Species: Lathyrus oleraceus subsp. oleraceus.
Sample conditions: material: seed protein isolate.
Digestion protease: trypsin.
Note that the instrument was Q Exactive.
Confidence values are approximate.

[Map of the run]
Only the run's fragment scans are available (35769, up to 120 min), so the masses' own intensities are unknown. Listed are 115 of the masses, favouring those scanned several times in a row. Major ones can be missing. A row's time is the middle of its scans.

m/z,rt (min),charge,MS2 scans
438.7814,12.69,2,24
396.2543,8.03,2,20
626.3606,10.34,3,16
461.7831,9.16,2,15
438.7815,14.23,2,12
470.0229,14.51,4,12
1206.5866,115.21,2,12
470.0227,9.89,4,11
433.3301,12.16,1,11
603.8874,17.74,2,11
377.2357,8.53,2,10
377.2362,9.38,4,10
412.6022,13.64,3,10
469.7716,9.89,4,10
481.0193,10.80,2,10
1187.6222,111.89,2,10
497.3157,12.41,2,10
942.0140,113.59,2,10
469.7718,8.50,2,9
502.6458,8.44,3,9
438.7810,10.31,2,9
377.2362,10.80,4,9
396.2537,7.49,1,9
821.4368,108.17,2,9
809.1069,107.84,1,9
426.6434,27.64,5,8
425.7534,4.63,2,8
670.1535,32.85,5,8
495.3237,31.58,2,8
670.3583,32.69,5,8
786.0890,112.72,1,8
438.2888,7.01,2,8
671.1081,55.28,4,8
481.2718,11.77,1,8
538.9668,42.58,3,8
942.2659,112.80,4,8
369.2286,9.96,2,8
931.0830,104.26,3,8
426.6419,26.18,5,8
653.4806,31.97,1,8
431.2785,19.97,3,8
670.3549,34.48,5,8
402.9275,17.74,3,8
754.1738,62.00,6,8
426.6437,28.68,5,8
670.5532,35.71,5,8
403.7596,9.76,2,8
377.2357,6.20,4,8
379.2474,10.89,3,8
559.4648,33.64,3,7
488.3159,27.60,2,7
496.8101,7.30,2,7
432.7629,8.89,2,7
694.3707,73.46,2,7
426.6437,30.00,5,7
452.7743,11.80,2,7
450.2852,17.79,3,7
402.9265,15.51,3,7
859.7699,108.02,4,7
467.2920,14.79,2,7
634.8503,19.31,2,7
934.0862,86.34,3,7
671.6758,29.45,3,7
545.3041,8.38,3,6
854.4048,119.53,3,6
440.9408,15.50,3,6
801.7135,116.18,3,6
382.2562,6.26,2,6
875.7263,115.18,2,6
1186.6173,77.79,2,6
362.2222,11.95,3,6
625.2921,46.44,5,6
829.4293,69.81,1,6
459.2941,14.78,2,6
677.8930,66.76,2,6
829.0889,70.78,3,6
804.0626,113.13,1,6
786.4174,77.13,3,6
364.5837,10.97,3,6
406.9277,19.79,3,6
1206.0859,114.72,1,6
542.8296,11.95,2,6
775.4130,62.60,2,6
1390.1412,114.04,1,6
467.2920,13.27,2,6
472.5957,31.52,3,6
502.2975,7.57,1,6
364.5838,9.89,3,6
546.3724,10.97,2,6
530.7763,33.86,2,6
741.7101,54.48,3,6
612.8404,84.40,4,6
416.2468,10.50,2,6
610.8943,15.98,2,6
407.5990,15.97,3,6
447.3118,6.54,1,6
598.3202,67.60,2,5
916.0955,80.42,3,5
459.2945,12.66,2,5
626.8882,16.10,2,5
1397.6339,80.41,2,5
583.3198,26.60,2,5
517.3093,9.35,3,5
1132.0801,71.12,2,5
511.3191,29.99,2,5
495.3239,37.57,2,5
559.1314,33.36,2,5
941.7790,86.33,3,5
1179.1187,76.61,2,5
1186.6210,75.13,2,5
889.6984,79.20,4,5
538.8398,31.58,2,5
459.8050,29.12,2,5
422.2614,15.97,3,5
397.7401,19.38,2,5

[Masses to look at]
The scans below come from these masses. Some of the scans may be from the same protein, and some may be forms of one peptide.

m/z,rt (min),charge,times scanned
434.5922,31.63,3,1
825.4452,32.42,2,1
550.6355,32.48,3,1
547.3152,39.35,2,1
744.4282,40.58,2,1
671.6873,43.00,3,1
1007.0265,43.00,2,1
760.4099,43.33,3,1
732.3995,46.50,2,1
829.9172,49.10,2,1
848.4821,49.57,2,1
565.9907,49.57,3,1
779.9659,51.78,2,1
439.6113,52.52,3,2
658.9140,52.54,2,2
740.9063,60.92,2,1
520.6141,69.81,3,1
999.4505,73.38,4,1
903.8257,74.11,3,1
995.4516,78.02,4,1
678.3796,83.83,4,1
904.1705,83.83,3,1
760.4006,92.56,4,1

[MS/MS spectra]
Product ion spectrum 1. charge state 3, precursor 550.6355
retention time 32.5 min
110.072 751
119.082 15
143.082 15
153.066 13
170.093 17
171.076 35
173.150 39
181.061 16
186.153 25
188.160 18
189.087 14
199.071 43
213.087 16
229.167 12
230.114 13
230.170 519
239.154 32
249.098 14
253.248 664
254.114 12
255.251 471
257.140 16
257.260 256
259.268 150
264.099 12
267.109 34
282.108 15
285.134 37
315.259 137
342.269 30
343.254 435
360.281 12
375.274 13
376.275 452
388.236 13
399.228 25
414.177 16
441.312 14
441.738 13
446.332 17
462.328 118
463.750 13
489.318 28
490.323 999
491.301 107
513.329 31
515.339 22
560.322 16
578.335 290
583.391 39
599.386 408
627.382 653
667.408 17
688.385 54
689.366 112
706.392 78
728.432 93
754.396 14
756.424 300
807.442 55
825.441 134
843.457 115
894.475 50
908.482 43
Top candidate: (tmt)-IFHESTQSDK(tmt), secure, 99%
Source protein: formate--tetrahydrofolate ligase (KIW84_066450, A0A9D4WI23)
Fragment matches:
376.28: y1
491.30: y2
578.34: y3
706.39: y4
807.44: y5
894.48: y6
343.25: b1
490.32: b2
627.38: b3
756.42: b4
843.46: b5
560.32: y3-18
688.39: y4-18
689.37: y4-17
825.44: b5-18
463.75: b6-18(2+)
315.26: a1
462.33: a2
599.39: a3
728.43: a4
171.08: internal-ST-18
189.09: internal-ST
230.11: internal-TQ
249.10: internal-HE-18
257.14: internal-FH-28
267.11: internal-HE
285.13: internal-FH
414.18: internal-FHE
110.07: imm(H)
230.17: whole tag

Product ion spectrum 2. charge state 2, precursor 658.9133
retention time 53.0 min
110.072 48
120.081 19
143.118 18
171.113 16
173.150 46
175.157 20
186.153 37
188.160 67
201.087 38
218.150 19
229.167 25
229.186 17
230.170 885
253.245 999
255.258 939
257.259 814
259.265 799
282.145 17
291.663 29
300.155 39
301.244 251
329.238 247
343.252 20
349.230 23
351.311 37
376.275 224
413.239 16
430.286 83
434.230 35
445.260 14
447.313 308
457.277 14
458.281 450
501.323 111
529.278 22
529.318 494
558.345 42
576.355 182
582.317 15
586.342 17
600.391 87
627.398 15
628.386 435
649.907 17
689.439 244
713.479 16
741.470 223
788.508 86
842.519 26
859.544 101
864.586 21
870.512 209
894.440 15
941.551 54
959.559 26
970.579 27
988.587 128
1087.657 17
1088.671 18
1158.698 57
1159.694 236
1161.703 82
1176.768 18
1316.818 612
Top candidate: (tmt)-VEAVLEAK(tmt), secure, 99%
Source protein: Aspartate-semialdehyde dehydrogenase-like protein (KIW84_032772, A0A9D4XWN3)
Fragment matches:
376.28: y1
447.31: y2
576.36: y3
689.44: y4
788.51: y5
859.54: y6
988.59: y7
329.24: b1
458.28: b2
529.32: b3
628.39: b4
741.47: b5
870.51: b6
941.55: b7
558.35: y3-18
842.52: y6-17
970.58: y7-18
301.24: a1
430.29: a2
501.32: a3
600.39: a4
713.48: a5
649.91: precursor-18(2+)
1316.82: precursor
282.15: internal-EAV-18
300.16: internal-EAV
413.24: internal-EAVL
230.17: whole tag

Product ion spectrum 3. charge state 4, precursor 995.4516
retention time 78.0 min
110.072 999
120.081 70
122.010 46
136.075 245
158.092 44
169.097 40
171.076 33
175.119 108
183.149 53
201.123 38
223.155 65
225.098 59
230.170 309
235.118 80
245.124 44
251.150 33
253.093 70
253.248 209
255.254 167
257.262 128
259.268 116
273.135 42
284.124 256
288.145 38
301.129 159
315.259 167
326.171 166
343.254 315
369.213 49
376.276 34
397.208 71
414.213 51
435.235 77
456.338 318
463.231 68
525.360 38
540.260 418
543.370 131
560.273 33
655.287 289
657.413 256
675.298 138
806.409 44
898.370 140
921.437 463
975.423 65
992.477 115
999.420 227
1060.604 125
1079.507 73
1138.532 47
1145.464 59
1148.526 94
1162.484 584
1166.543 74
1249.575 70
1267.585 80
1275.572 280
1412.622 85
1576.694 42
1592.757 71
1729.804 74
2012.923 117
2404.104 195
Top candidate: [+229.1629]-IISNC[+45.9877]DASSTPLDHPADLYDYHIYTGADDMFSR, probable, 90%
Source protein: Aspartate-semialdehyde dehydrogenase-like protein (KIW84_032772, A0A9D4XWN3)
Fragment matches:
175.12: y1
540.26: y4
655.29: y5
898.37: y8
999.42: y9
1162.48: y10
1275.57: y11
1412.62: y12
343.25: b1
456.34: b2
543.37: b3
657.41: b4
806.41: b5
921.44: b6
992.48: b7
1079.51: b8
1166.54: b9
1267.59: b10
1592.76: b13
1729.80: b14
2012.92: b17
2404.10: b20
158.09: y1-17
245.12: y2-17
1145.46: y10-17
975.42: y16-17(2+)
525.36: b3-18
1148.53: b9-18
1249.58: b10-18
315.26: a1
169.10: internal-PA
201.12: internal-IS
223.16: internal-HI-28
225.10: internal-DH-28
235.12: internal-HP
251.15: internal-HI
253.09: internal-DH
273.14: internal-YH-28
284.12: internal-PAD
301.13: internal-YH
326.17: internal-PLD
397.21: internal-PADL
414.21: internal-YHI
463.23: internal-PLDH
560.27: internal-PADLY
675.30: internal-PADLYD
110.07: imm(H)
120.08: imm(F)
136.08: imm(Y)
230.17: whole tag

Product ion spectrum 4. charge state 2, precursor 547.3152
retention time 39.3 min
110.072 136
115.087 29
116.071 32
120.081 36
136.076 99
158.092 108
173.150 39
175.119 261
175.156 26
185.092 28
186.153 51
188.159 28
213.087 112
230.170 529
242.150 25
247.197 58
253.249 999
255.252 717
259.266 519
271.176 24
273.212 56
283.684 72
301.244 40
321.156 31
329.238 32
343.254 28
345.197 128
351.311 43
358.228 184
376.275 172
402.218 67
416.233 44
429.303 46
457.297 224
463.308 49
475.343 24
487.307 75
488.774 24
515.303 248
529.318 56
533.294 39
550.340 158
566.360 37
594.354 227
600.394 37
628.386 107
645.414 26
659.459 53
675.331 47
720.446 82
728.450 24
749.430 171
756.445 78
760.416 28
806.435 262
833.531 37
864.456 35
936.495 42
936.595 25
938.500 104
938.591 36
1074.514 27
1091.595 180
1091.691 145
Top candidate: (tmt)-DGLIQYR, favoured, 80%
Source protein: Eukaryotic translation initiation factor 3 subunit A (KIW84_031807, A0A9D4XU20), if the peptide is right
Fragment matches:
175.12: y1
749.43: y6
345.20: b1
402.22: b2
515.30: b3
628.39: b4
756.45: b5
158.09: y1-17
321.16: y2-17
487.31: a3
600.39: a4
728.45: a5
136.08: imm(Y)
230.17: whole tag
Likely also present: (tmt)-QVHPDIGISSK(tmt) [z=3] - y1 376.28, b2 457.30, y2 463.31, y3 550.34, b3 594.35, y5 720.45, b5 806.44, y6 833.53

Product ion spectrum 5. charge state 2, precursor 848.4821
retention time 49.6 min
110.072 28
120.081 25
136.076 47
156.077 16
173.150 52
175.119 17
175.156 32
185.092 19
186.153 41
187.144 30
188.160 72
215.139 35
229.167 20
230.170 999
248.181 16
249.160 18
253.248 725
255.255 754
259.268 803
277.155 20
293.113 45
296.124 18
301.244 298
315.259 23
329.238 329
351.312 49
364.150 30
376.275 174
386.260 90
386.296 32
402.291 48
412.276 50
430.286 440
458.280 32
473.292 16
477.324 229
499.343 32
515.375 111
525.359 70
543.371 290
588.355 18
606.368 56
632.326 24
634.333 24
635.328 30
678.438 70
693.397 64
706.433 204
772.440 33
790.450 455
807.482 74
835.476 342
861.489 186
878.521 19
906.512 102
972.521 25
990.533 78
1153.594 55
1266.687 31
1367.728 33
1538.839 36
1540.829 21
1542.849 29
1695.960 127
Top candidate: (tmt)-VTLYEAPSETK(tmt), secure, 99%
Source protein: Dehydrin (KIW84_050139, A0A9D5AE83)
Fragment matches:
376.28: y1
477.32: y2
606.37: y3
693.40: y4
790.45: y5
861.49: y6
990.53: y7
1153.59: y8
1266.69: y9
1367.73: y10
329.24: b1
430.29: b2
543.37: b3
706.43: b4
835.48: b5
906.51: b6
588.36: y3-18
772.44: y5-18
972.52: y7-18
412.28: b2-18
525.36: b3-18
301.24: a1
402.29: a2
515.38: a3
678.44: a4
807.48: a5
878.52: a6
1695.96: precursor
185.09: internal-PS
187.14: internal-TL-28
215.14: internal-TL
249.16: internal-LY-28
277.16: internal-LY
293.11: internal-YE
364.15: internal-YEA
136.08: imm(Y)
230.17: whole tag

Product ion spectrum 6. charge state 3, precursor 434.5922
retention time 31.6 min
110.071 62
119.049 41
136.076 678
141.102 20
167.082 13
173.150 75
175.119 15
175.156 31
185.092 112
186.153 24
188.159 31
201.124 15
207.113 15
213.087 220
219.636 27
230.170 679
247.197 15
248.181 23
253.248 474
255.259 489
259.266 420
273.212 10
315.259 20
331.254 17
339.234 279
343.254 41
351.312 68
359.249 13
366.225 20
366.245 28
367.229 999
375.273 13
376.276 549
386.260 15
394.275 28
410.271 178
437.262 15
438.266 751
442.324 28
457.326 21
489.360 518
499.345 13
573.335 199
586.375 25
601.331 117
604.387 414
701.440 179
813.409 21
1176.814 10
Top candidate: (tmt)-HAYPDIK(tmt), secure, 99%
Source protein: Aspartate-semialdehyde dehydrogenase-like protein (KIW84_032772, A0A9D4XWN3)
Fragment matches:
376.28: y1
489.36: y2
604.39: y3
701.44: y4
367.23: b1
438.27: b2
219.64: b2(2+)
601.33: b3
813.41: b5
359.25: y1-17
586.38: y3-18
339.23: a1
410.27: a2
573.34: a3
185.09: internal-PD-28
213.09: internal-PD
110.07: imm(H)
136.08: imm(Y)
230.17: whole tag

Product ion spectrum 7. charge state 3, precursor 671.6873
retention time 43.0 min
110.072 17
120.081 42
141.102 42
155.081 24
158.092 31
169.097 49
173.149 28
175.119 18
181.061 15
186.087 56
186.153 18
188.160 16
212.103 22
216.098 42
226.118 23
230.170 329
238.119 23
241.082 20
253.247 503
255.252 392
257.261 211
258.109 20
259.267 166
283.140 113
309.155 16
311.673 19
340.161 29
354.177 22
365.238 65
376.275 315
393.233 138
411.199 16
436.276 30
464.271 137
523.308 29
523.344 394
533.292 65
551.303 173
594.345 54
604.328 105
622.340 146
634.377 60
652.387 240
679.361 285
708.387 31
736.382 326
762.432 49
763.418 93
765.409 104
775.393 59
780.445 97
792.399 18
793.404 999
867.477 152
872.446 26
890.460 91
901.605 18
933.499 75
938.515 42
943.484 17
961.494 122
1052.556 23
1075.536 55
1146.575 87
Top candidate: (tmt)-YASAGGGPANASQEFK(tmt), secure, 99%
Source protein: isoamylase (KIW84_051671, A0A9D4WN97)
Fragment matches:
376.28: y1
523.34: y2
652.39: y3
780.45: y4
867.48: y5
938.52: y6
1052.56: y7
775.39: y14(2+)
393.23: b1
464.27: b2
551.30: b3
622.34: b4
679.36: b5
736.38: b6
793.40: b7
890.46: b8
961.49: b9
1075.54: b10
1146.58: b11
634.38: y3-18
762.43: y4-18
763.42: y4-17
533.29: b3-18
604.33: b4-18
872.45: b8-18
943.48: b9-18
365.24: a1
436.28: a2
523.31: a3
594.35: a4
708.39: a6
765.41: a7
933.50: a9
141.10: internal-PA-28
155.08: internal-GP
158.09: internal-AN-28
169.10: internal-PA
186.09: internal-AN
212.10: internal-GGP
216.10: internal-SQ
226.12: internal-GPA
258.11: internal-QE
283.14: internal-PAN
340.16: internal-GPAN
354.18: internal-PANA
120.08: imm(F)
230.17: whole tag

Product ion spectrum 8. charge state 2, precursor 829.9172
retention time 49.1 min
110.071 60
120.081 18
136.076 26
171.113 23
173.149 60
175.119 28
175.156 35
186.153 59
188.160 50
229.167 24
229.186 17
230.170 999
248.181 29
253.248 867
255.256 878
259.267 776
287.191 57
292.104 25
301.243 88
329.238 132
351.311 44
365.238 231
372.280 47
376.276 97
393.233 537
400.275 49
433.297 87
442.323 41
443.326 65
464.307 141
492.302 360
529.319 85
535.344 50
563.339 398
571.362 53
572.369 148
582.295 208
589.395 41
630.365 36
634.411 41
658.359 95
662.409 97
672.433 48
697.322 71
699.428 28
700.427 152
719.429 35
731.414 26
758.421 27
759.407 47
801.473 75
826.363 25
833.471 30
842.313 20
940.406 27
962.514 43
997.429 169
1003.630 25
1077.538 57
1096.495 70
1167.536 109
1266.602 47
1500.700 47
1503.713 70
Top candidate: [+229.1629]-YVAVGNEDC[+45.9877]GK[+229.1629], probable, 90%
Source protein: Aspartate-semialdehyde dehydrogenase-like protein (KIW84_032772, A0A9D4XWN3)
Fragment matches:
376.28: y1
433.30: y2
582.30: y3
697.32: y4
826.36: y5
940.41: y6
997.43: y7
1096.50: y8
1167.54: y9
1266.60: y10
393.23: b1
492.30: b2
563.34: b3
662.41: b4
719.43: b5
833.47: b6
962.51: b7
1077.54: b8
365.24: a1
464.31: a2
535.34: a3
634.41: a4
136.08: imm(Y)
230.17: whole tag

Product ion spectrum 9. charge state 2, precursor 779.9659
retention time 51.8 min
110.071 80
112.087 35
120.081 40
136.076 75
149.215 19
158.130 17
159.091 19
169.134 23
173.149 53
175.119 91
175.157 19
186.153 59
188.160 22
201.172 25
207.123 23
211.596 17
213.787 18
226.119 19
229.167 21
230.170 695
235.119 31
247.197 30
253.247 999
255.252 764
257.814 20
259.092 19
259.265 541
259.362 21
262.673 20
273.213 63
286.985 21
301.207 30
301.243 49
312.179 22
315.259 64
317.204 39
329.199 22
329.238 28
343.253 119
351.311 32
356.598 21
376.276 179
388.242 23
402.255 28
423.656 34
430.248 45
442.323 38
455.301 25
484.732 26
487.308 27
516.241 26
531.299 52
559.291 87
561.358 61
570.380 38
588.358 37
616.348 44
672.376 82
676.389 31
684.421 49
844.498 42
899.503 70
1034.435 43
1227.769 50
Top candidate: (tmt)-AEELINVGQK(tmt), probable, 90%
Source protein: Eukaryotic translation initiation factor 3 subunit A (KIW84_031807, A0A9D4XU20)
Fragment matches:
376.28: y1
561.36: y3
301.21: b1
430.25: b2
559.29: b3
672.38: b4
899.50: b6
487.31: y2-17
273.21: a1
402.26: a2
531.30: a3
230.17: whole tag

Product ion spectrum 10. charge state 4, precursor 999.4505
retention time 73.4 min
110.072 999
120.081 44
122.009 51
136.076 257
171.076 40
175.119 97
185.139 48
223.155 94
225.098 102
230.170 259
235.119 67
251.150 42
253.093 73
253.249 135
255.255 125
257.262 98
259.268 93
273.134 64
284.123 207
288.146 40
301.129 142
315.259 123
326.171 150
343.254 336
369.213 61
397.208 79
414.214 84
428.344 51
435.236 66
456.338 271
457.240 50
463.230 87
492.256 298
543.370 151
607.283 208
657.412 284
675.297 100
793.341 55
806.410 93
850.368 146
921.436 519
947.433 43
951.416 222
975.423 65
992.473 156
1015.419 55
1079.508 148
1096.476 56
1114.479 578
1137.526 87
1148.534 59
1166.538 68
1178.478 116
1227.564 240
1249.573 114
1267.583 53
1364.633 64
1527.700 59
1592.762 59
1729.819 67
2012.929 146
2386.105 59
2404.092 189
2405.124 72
Compared with scan 3, this peptide measures about 16.00 Da heavier. The peaks in common include that scan's b8, b9, b10, b13, b14, b17, b20 and y1. Moved by the same mass: scan 3's y9 to 1015.42, y10 to 1178.48.
Top candidate: [+229.1629]-IISNC[+45.9877]DASSTPLDHPADLYDYHIYTGADDM[+15.9949]FSR, probable, 90%
Source protein: Aspartate-semialdehyde dehydrogenase-like protein (KIW84_032772, A0A9D4XWN3)
Fragment matches:
175.12: y1
1015.42: y9
1178.48: y10
343.25: b1
456.34: b2
543.37: b3
657.41: b4
806.41: b5
921.44: b6
992.47: b7
1079.51: b8
1166.54: b9
1267.58: b10
1364.63: b11
1592.76: b13
1729.82: b14
2012.93: b17
2404.09: b20
492.26: y4-64
607.28: y5-64
850.37: y8-64
951.42: y9-64
1114.48: y10-64
1227.56: y11-64
1148.53: b9-18
1249.57: b10-18
2386.11: b20-18
315.26: a1
428.34: a2
223.16: internal-HI-28
225.10: internal-DH-28
235.12: internal-HP
251.15: internal-HI
253.09: internal-DH
273.13: internal-YH-28
284.12: internal-PAD
301.13: internal-YH
326.17: internal-PLD
397.21: internal-PADL
414.21: internal-YHI
463.23: internal-PLDH
675.30: internal-PADLYD
110.07: imm(H)
120.08: imm(F)
136.08: imm(Y)
230.17: whole tag

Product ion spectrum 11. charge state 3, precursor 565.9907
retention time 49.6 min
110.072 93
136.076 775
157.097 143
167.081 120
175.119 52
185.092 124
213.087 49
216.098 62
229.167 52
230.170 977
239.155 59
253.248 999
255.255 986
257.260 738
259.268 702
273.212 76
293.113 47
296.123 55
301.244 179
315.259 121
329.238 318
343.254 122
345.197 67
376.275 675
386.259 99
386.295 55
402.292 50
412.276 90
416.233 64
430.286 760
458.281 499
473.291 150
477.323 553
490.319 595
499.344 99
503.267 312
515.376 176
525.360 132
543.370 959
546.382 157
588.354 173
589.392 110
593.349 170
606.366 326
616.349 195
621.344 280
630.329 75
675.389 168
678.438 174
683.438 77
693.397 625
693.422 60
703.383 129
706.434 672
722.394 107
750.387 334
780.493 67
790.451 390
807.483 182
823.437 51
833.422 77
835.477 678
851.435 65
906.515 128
The same neutral mass as scan 5, at another charge and at about the same time. Recurring here: scan 5's b4, b5, b6, y1, y2, y3, y4 and y5.
Top candidate: (tmt)-VTLYEAPSETK(tmt), secure, 99%
Source protein: Dehydrin (KIW84_050139, A0A9D5AE83)
Fragment matches:
376.28: y1
477.32: y2
606.37: y3
693.40: y4
790.45: y5
329.24: b1
430.29: b2
543.37: b3
706.43: b4
835.48: b5
906.52: b6
588.35: y3-18
675.39: y4-18
412.28: b2-18
525.36: b3-18
301.24: a1
402.29: a2
515.38: a3
678.44: a4
807.48: a5
157.10: internal-PS-28
167.08: internal-PS-18
185.09: internal-PS
293.11: internal-YE
136.08: imm(Y)
230.17: whole tag

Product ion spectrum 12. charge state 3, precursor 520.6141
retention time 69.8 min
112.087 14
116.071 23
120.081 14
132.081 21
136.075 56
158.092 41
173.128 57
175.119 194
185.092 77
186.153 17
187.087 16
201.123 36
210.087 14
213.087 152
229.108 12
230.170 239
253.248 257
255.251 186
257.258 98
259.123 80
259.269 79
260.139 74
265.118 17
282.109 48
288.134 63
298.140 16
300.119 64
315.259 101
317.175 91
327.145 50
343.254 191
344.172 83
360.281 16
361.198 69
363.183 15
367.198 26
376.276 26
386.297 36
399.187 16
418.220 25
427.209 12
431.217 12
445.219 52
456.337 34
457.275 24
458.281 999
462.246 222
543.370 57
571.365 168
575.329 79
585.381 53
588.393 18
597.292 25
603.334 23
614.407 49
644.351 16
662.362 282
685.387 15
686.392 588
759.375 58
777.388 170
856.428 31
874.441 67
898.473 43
Top candidate: (tmt)-LDIDPDSITWR, secure, 99%
Source protein: formate--tetrahydrofolate ligase (KIW84_066450, A0A9D4WI23)
Fragment matches:
175.12: y1
361.20: y2
462.25: y3
575.33: y4
662.36: y5
777.39: y6
874.44: y7
343.25: b1
458.28: b2
571.37: b3
686.39: b4
898.47: b6
158.09: y1-17
344.17: y2-17
445.22: y3-17
644.35: y5-18
759.38: y6-18
856.43: y7-18
315.26: a1
543.37: a3
173.13: internal-SI-28
185.09: internal-DP-28
201.12: internal-SI
213.09: internal-DP
260.14: internal-TW-28
282.11: internal-PDS-18
288.13: internal-TW
300.12: internal-PDS
112.09: imm(R-17)
230.17: whole tag

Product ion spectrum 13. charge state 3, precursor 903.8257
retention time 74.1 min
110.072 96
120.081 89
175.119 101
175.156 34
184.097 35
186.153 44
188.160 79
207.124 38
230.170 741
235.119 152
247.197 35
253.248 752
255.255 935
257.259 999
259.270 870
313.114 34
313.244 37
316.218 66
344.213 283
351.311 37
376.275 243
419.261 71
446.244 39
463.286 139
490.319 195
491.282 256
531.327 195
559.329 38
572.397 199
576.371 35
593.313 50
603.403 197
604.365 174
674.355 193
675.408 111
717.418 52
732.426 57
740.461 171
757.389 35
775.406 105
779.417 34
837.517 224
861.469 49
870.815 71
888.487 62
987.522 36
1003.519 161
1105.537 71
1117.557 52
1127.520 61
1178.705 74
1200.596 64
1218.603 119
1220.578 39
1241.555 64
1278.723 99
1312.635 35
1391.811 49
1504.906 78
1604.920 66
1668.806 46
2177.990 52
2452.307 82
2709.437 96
Top candidate: (tmt)-ESIDTLDGGTIELALDPHLNK(tmt), secure, 98%
Source protein: isoamylase (KIW84_051671, A0A9D4WN97)
Fragment matches:
376.28: y1
490.32: y2
603.40: y3
740.46: y4
837.52: y5
419.26: y5(2+)
446.24: b2
559.33: b3
674.36: b4
775.41: b5
888.49: b6
1003.52: b7
1117.56: b9
1218.60: b10
757.39: b5-18
1200.60: b10-18
110.07: imm(H)
230.17: whole tag

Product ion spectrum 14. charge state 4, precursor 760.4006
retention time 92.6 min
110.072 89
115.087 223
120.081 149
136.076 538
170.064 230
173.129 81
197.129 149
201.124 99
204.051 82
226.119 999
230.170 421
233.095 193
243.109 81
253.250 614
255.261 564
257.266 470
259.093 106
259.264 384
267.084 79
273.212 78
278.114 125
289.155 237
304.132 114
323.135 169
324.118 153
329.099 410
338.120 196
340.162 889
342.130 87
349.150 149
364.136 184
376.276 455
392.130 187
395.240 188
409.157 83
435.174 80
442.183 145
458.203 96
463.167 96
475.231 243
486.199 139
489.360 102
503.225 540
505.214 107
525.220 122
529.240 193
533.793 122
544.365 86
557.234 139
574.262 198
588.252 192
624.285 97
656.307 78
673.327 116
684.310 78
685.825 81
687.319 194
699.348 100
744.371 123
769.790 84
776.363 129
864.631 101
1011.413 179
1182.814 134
Top candidate: no peptide assigned

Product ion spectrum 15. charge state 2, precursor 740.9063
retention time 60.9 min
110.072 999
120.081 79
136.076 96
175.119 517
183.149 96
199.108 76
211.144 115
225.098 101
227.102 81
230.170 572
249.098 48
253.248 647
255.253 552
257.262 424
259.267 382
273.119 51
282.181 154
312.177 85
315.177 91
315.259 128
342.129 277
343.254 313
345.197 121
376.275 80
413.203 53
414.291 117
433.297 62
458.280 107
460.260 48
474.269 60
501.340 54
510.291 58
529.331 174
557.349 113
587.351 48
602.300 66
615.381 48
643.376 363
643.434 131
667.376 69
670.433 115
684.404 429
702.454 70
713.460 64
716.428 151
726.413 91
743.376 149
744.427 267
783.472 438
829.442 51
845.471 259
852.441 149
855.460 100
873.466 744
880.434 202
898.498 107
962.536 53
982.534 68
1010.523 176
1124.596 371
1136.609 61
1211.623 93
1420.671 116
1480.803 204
Top candidate: (tmt)-DLVIYEMNVR, probable, 90%
Source protein: isoamylase (KIW84_051671, A0A9D4WN97)
Fragment matches:
175.12: y1
1136.61: y9
345.20: b1
458.28: b2
557.35: b3
670.43: b4
962.54: b6
1480.80: precursor
136.08: imm(Y)
230.17: whole tag
Likely also present: (tmt)-LWNTEHSPEDVPLALDR [z=3] - y4 474.27, b2 529.33, y5 587.35, b3 643.38, y6 684.40, b4 744.43, y7 783.47, b5 873.47, y8 898.50, b6 1010.52, y10 1124.60, y11 1211.62

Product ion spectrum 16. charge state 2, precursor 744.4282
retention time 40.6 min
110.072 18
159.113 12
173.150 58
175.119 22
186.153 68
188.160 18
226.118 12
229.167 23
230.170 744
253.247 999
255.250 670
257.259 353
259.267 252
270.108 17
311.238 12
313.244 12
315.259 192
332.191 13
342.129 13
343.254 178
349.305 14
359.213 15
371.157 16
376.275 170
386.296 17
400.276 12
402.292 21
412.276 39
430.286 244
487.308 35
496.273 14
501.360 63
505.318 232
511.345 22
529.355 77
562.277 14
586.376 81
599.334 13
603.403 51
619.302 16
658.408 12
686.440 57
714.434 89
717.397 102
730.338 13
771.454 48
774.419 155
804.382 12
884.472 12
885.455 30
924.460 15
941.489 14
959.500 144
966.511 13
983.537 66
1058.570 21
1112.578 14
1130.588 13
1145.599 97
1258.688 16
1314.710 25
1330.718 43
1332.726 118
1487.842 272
Top candidate: (tmt)-ISVGQGPDEK(tmt), secure, 99%
Source protein: formate--tetrahydrofolate ligase (KIW84_066450, A0A9D4WI23)
Fragment matches:
376.28: y1
505.32: y2
717.40: y4
774.42: y5
959.50: y7
1058.57: y8
1145.60: y9
343.25: b1
430.29: b2
529.36: b3
586.38: b4
714.43: b5
771.45: b6
983.54: b8
1112.58: b9
487.31: y2-18
884.47: y6-18
885.46: y6-17
941.49: y7-18
412.28: b2-18
511.35: b3-18
966.51: b8-17
315.26: a1
402.29: a2
501.36: a3
686.44: a5
1487.84: precursor
270.11: internal-GPD
342.13: internal-PDE
230.17: whole tag

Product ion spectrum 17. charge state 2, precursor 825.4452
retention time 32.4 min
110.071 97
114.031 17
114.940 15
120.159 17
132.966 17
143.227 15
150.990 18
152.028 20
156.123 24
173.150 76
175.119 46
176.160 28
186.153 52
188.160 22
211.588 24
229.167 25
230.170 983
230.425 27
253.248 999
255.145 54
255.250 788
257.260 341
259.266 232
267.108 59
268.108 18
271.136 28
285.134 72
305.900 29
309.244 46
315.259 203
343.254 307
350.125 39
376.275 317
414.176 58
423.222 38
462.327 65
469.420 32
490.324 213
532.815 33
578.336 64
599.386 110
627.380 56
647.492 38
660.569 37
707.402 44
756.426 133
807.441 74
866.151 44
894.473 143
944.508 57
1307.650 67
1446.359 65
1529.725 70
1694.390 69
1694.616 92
Same neutral mass as scan 1, in a different charge state and at about the same time. The peaks in common include that scan's b1, b2, b3, b4, y1, y3, y5 and y6.
Top candidate: (tmt)-IFHESTQSDK(tmt), probable, 90%
Source protein: formate--tetrahydrofolate ligase (KIW84_066450, A0A9D4WI23)
Fragment matches:
376.28: y1
578.34: y3
807.44: y5
894.47: y6
1307.65: y9
343.25: b1
490.32: b2
627.38: b3
756.43: b4
944.51: b6
315.26: a1
462.33: a2
599.39: a3
414.18: internal-FHE
110.07: imm(H)
230.17: whole tag

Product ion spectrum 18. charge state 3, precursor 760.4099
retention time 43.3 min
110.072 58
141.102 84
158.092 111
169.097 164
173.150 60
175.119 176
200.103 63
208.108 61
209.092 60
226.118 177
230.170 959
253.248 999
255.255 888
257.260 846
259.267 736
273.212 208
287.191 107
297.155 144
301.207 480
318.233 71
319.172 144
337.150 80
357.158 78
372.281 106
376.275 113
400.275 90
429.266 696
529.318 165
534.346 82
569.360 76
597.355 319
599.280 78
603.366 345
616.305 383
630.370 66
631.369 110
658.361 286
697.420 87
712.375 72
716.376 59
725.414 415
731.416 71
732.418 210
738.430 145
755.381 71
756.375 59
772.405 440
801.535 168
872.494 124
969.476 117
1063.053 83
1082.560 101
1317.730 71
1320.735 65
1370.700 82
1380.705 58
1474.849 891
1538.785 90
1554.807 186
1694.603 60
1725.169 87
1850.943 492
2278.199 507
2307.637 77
Top candidate: (tmt)-AQPAQPAGMVLVDRPAEGSR, probable, 90%
Source protein: Ras- protein rhn1 (KIW84_021422, A0A9D4YDI4)
Fragment matches:
175.12: y1
319.17: y3
616.31: y6
772.41: y7
1554.81: y15
1850.94: y18
301.21: b1
429.27: b2
597.36: b4
725.41: b5
158.09: y1-17
599.28: y6-17
755.38: y7-17
969.48: y9-17
1082.56: y10-17
273.21: a1
569.36: a4
697.42: a5
226.12: internal-PAG
297.16: internal-QPA
357.16: internal-PAGM
230.17: whole tag

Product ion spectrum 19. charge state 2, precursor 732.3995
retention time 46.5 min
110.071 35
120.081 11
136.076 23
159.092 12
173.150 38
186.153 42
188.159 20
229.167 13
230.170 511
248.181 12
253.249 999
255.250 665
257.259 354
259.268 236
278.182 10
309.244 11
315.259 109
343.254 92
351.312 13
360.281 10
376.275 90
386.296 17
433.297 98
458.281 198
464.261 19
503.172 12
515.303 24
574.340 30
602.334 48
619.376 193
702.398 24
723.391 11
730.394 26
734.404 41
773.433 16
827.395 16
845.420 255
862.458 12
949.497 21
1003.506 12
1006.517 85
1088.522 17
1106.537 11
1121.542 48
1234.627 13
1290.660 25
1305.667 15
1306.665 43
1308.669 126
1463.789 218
Top candidate: (tmt)-IDGSQDWGK(tmt), secure, 99%
Source protein: isoamylase (KIW84_051671, A0A9D4WN97)
Fragment matches:
376.28: y1
433.30: y2
619.38: y3
734.40: y4
862.46: y5
949.50: y6
1006.52: y7
1121.54: y8
343.25: b1
458.28: b2
515.30: b3
602.33: b4
730.39: b5
845.42: b6
1088.52: b8
315.26: a1
574.34: a4
702.40: a5
723.39: precursor-18(2+)
1463.79: precursor
159.09: imm(W)
230.17: whole tag

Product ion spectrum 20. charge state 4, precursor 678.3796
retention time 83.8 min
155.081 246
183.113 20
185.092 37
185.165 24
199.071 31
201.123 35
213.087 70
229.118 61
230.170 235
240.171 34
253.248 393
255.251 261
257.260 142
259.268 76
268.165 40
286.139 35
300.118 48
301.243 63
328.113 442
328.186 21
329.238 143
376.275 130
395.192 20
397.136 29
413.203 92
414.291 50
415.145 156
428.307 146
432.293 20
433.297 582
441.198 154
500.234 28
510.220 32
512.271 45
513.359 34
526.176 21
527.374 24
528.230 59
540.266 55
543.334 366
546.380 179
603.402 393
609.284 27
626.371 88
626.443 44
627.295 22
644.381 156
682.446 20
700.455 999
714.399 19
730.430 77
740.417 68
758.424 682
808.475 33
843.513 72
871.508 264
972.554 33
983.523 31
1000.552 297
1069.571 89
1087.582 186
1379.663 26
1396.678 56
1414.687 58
Top candidate: (tmt)-VVDTNLESPDDLVLDGVPGIGK(tmt), secure, 99%
Source protein: isoamylase (KIW84_051671, A0A9D4WN97)
Fragment matches:
376.28: y1
433.30: y2
546.38: y3
603.40: y4
700.46: y5
329.24: b1
428.31: b2
543.33: b3
644.38: b4
758.42: b5
871.51: b6
1000.55: b7
1087.58: b8
1414.69: b11
626.37: b4-18
740.42: b5-18
983.52: b7-17
1069.57: b8-18
1396.68: b11-18
301.24: a1
730.43: a5
843.51: a6
972.55: a7
155.08: internal-PG
185.09: internal-SP
201.12: internal-DL-28
213.09: internal-PD
229.12: internal-DL
268.17: internal-PGI
286.14: internal-LDG
300.12: internal-SPD
328.11: internal-PDD
328.19: internal-DLV
415.15: internal-SPDD
441.20: internal-PDDL
540.27: internal-PDDLV
230.17: whole tag

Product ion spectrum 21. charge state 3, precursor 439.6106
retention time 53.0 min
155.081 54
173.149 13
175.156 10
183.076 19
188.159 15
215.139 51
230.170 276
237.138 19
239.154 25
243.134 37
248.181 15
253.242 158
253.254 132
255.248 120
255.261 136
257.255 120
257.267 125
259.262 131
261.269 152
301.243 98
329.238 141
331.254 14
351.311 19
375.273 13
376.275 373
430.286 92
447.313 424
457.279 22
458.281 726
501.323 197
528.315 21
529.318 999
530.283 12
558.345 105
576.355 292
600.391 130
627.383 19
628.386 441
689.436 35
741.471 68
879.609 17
Same neutral mass as scan 2, in a different charge state and at about the same time. Shared peaks include scan 2's b2, b3, b4, b5, y1, y2, y3 and y4.
Top candidate: (tmt)-VEAVLEAK(tmt), secure, 99%
Source protein: Aspartate-semialdehyde dehydrogenase-like protein (KIW84_032772, A0A9D4XWN3)
Fragment matches:
376.28: y1
447.31: y2
576.36: y3
689.44: y4
329.24: b1
458.28: b2
529.32: b3
628.39: b4
741.47: b5
558.35: y3-18
301.24: a1
430.29: a2
501.32: a3
600.39: a4
215.14: internal-LE-28
243.13: internal-LE
230.17: whole tag

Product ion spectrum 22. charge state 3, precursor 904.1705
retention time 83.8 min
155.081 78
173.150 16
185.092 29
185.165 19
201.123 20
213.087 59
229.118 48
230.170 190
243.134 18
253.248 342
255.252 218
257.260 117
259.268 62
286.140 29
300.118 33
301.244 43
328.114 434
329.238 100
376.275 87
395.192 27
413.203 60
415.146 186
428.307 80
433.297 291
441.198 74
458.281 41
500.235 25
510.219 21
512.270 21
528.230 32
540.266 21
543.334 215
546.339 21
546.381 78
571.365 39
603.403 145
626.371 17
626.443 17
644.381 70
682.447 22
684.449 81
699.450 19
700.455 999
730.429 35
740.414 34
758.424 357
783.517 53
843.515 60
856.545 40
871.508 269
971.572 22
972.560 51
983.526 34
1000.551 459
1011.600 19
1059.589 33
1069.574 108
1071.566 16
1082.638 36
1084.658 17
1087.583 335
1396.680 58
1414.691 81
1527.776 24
Same neutral mass as scan 20, at another charge and at about the same time. The peaks in common include scan 20's b7, b8, b11, y1, y2, y3, y4 and y5.
Top candidate: (tmt)-VVDTNLESPDDLVLDGVPGIGK(tmt), secure, 99%
Source protein: isoamylase (KIW84_051671, A0A9D4WN97)
Fragment matches:
376.28: y1
433.30: y2
546.38: y3
603.40: y4
700.46: y5
856.55: y7
971.57: y8
1084.66: y9
329.24: b1
428.31: b2
543.33: b3
644.38: b4
758.42: b5
871.51: b6
1000.55: b7
1087.58: b8
1414.69: b11
1527.78: b12
626.37: b4-18
740.41: b5-18
983.53: b7-17
1069.57: b8-18
1396.68: b11-18
301.24: a1
730.43: a5
843.52: a6
972.56: a7
1059.59: a8
155.08: internal-PG
185.09: internal-SP
201.12: internal-DL-28
213.09: internal-PD
229.12: internal-DL
243.13: internal-LE
286.14: internal-LDG
300.12: internal-SPD
328.11: internal-PDD
415.15: internal-SPDD
441.20: internal-PDDL
540.27: internal-PDDLV
230.17: whole tag

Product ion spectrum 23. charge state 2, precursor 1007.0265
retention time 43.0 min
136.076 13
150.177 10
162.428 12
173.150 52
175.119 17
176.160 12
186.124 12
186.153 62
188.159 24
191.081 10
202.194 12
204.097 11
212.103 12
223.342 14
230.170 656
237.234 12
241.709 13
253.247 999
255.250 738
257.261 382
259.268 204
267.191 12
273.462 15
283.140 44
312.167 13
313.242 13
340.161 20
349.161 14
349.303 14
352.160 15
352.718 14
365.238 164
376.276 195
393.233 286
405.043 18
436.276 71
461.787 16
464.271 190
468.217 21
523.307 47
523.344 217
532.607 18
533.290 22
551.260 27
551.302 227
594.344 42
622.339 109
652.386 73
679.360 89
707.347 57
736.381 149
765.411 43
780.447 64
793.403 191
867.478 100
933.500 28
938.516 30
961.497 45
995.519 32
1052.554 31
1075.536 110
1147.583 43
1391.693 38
Same neutral mass as scan 7, at another charge and at about the same time. Recurring here: scan 7's b10, y1, y2, y3, y4, y5, y6 and y7.
Top candidate: (tmt)-YASAGGGPANASQEFK(tmt), secure, 99%
Source protein: isoamylase (KIW84_051671, A0A9D4WN97)
Fragment matches:
376.28: y1
523.34: y2
652.39: y3
780.45: y4
867.48: y5
938.52: y6
1052.55: y7
393.23: b1
464.27: b2
551.30: b3
622.34: b4
679.36: b5
736.38: b6
793.40: b7
961.50: b9
1075.54: b10
533.29: b3-18
365.24: a1
436.28: a2
523.31: a3
594.34: a4
765.41: a7
933.50: a9
212.10: internal-GGP
283.14: internal-PAN
340.16: internal-GPAN
136.08: imm(Y)
230.17: whole tag

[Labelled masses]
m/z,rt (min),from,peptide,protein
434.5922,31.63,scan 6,(tmt)-HAYPDIK(tmt),Aspartate-semialdehyde dehydrogenase-like protein (A0A9D4XWN3)
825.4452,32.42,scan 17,(tmt)-IFHESTQSDK(tmt),formate--tetrahydrofolate ligase (A0A9D4WI23)
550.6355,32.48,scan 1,(tmt)-IFHESTQSDK(tmt),formate--tetrahydrofolate ligase (A0A9D4WI23)
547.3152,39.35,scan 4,(tmt)-DGLIQYR (uncertain),"Eukaryotic translation initiation factor 3 subunit A (A0A9D4XU20), if the peptide is right"
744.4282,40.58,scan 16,(tmt)-ISVGQGPDEK(tmt),formate--tetrahydrofolate ligase (A0A9D4WI23)
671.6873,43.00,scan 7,(tmt)-YASAGGGPANASQEFK(tmt),isoamylase (A0A9D4WN97)
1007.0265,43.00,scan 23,(tmt)-YASAGGGPANASQEFK(tmt),isoamylase (A0A9D4WN97)
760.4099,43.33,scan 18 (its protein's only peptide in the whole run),(tmt)-AQPAQPAGMVLVDRPAEGSR,Ras- protein rhn1 (A0A9D4YDI4) (rests on one peptide)
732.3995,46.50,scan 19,(tmt)-IDGSQDWGK(tmt),isoamylase (A0A9D4WN97)
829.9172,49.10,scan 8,[+229.1629]-YVAVGNEDC[+45.9877]GK[+229.1629],Aspartate-semialdehyde dehydrogenase-like protein (A0A9D4XWN3)
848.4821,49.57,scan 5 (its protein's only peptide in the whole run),(tmt)-VTLYEAPSETK(tmt),Dehydrin (A0A9D5AE83) (rests on one peptide)
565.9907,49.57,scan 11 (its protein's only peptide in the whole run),(tmt)-VTLYEAPSETK(tmt),Dehydrin (A0A9D5AE83) (rests on one peptide)
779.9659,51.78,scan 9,(tmt)-AEELINVGQK(tmt),Eukaryotic translation initiation factor 3 subunit A (A0A9D4XU20)
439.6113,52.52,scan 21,(tmt)-VEAVLEAK(tmt),Aspartate-semialdehyde dehydrogenase-like protein (A0A9D4XWN3)
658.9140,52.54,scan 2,(tmt)-VEAVLEAK(tmt),Aspartate-semialdehyde dehydrogenase-like protein (A0A9D4XWN3)
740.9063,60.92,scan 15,(tmt)-DLVIYEMNVR,isoamylase (A0A9D4WN97)
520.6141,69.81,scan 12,(tmt)-LDIDPDSITWR,formate--tetrahydrofolate ligase (A0A9D4WI23)
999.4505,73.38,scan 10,[+229.1629]-IISNC[+45.9877]DASSTPLDHPADLYDYHIYTGADDM[+15.9949]FSR,Aspartate-semialdehyde dehydrogenase-like protein (A0A9D4XWN3)
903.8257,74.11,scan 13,(tmt)-ESIDTLDGGTIELALDPHLNK(tmt),isoamylase (A0A9D4WN97)
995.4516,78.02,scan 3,[+229.1629]-IISNC[+45.9877]DASSTPLDHPADLYDYHIYTGADDMFSR,Aspartate-semialdehyde dehydrogenase-like protein (A0A9D4XWN3)
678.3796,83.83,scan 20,(tmt)-VVDTNLESPDDLVLDGVPGIGK(tmt),isoamylase (A0A9D4WN97)
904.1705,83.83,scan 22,(tmt)-VVDTNLESPDDLVLDGVPGIGK(tmt),isoamylase (A0A9D4WN97)
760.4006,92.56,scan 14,unlabelled,-

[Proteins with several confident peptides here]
- Scans 1, 12, 16 and 17: 3 peptides of formate--tetrahydrofolate ligase (KIW84_066450, A0A9D4WI23). These scans cover residues 223-232, 281-291 and 304-313 of its 695 residues.
- Scans 2, 3, 6, 8, 10 and 21: 4 peptides of Aspartate-semialdehyde dehydrogenase-like protein (KIW84_032772, A0A9D4XWN3). These scans cover residues 195-202, 373-383 and 399-438 of its 531 residues.
- Scans 7, 13, 15, 19, 20, 22 and 23: 5 peptides of isoamylase (KIW84_051671, A0A9D4WN97). These scans cover residues 145-165, 188-196, 256-265, 342-357 and 748-769 of its 785 residues.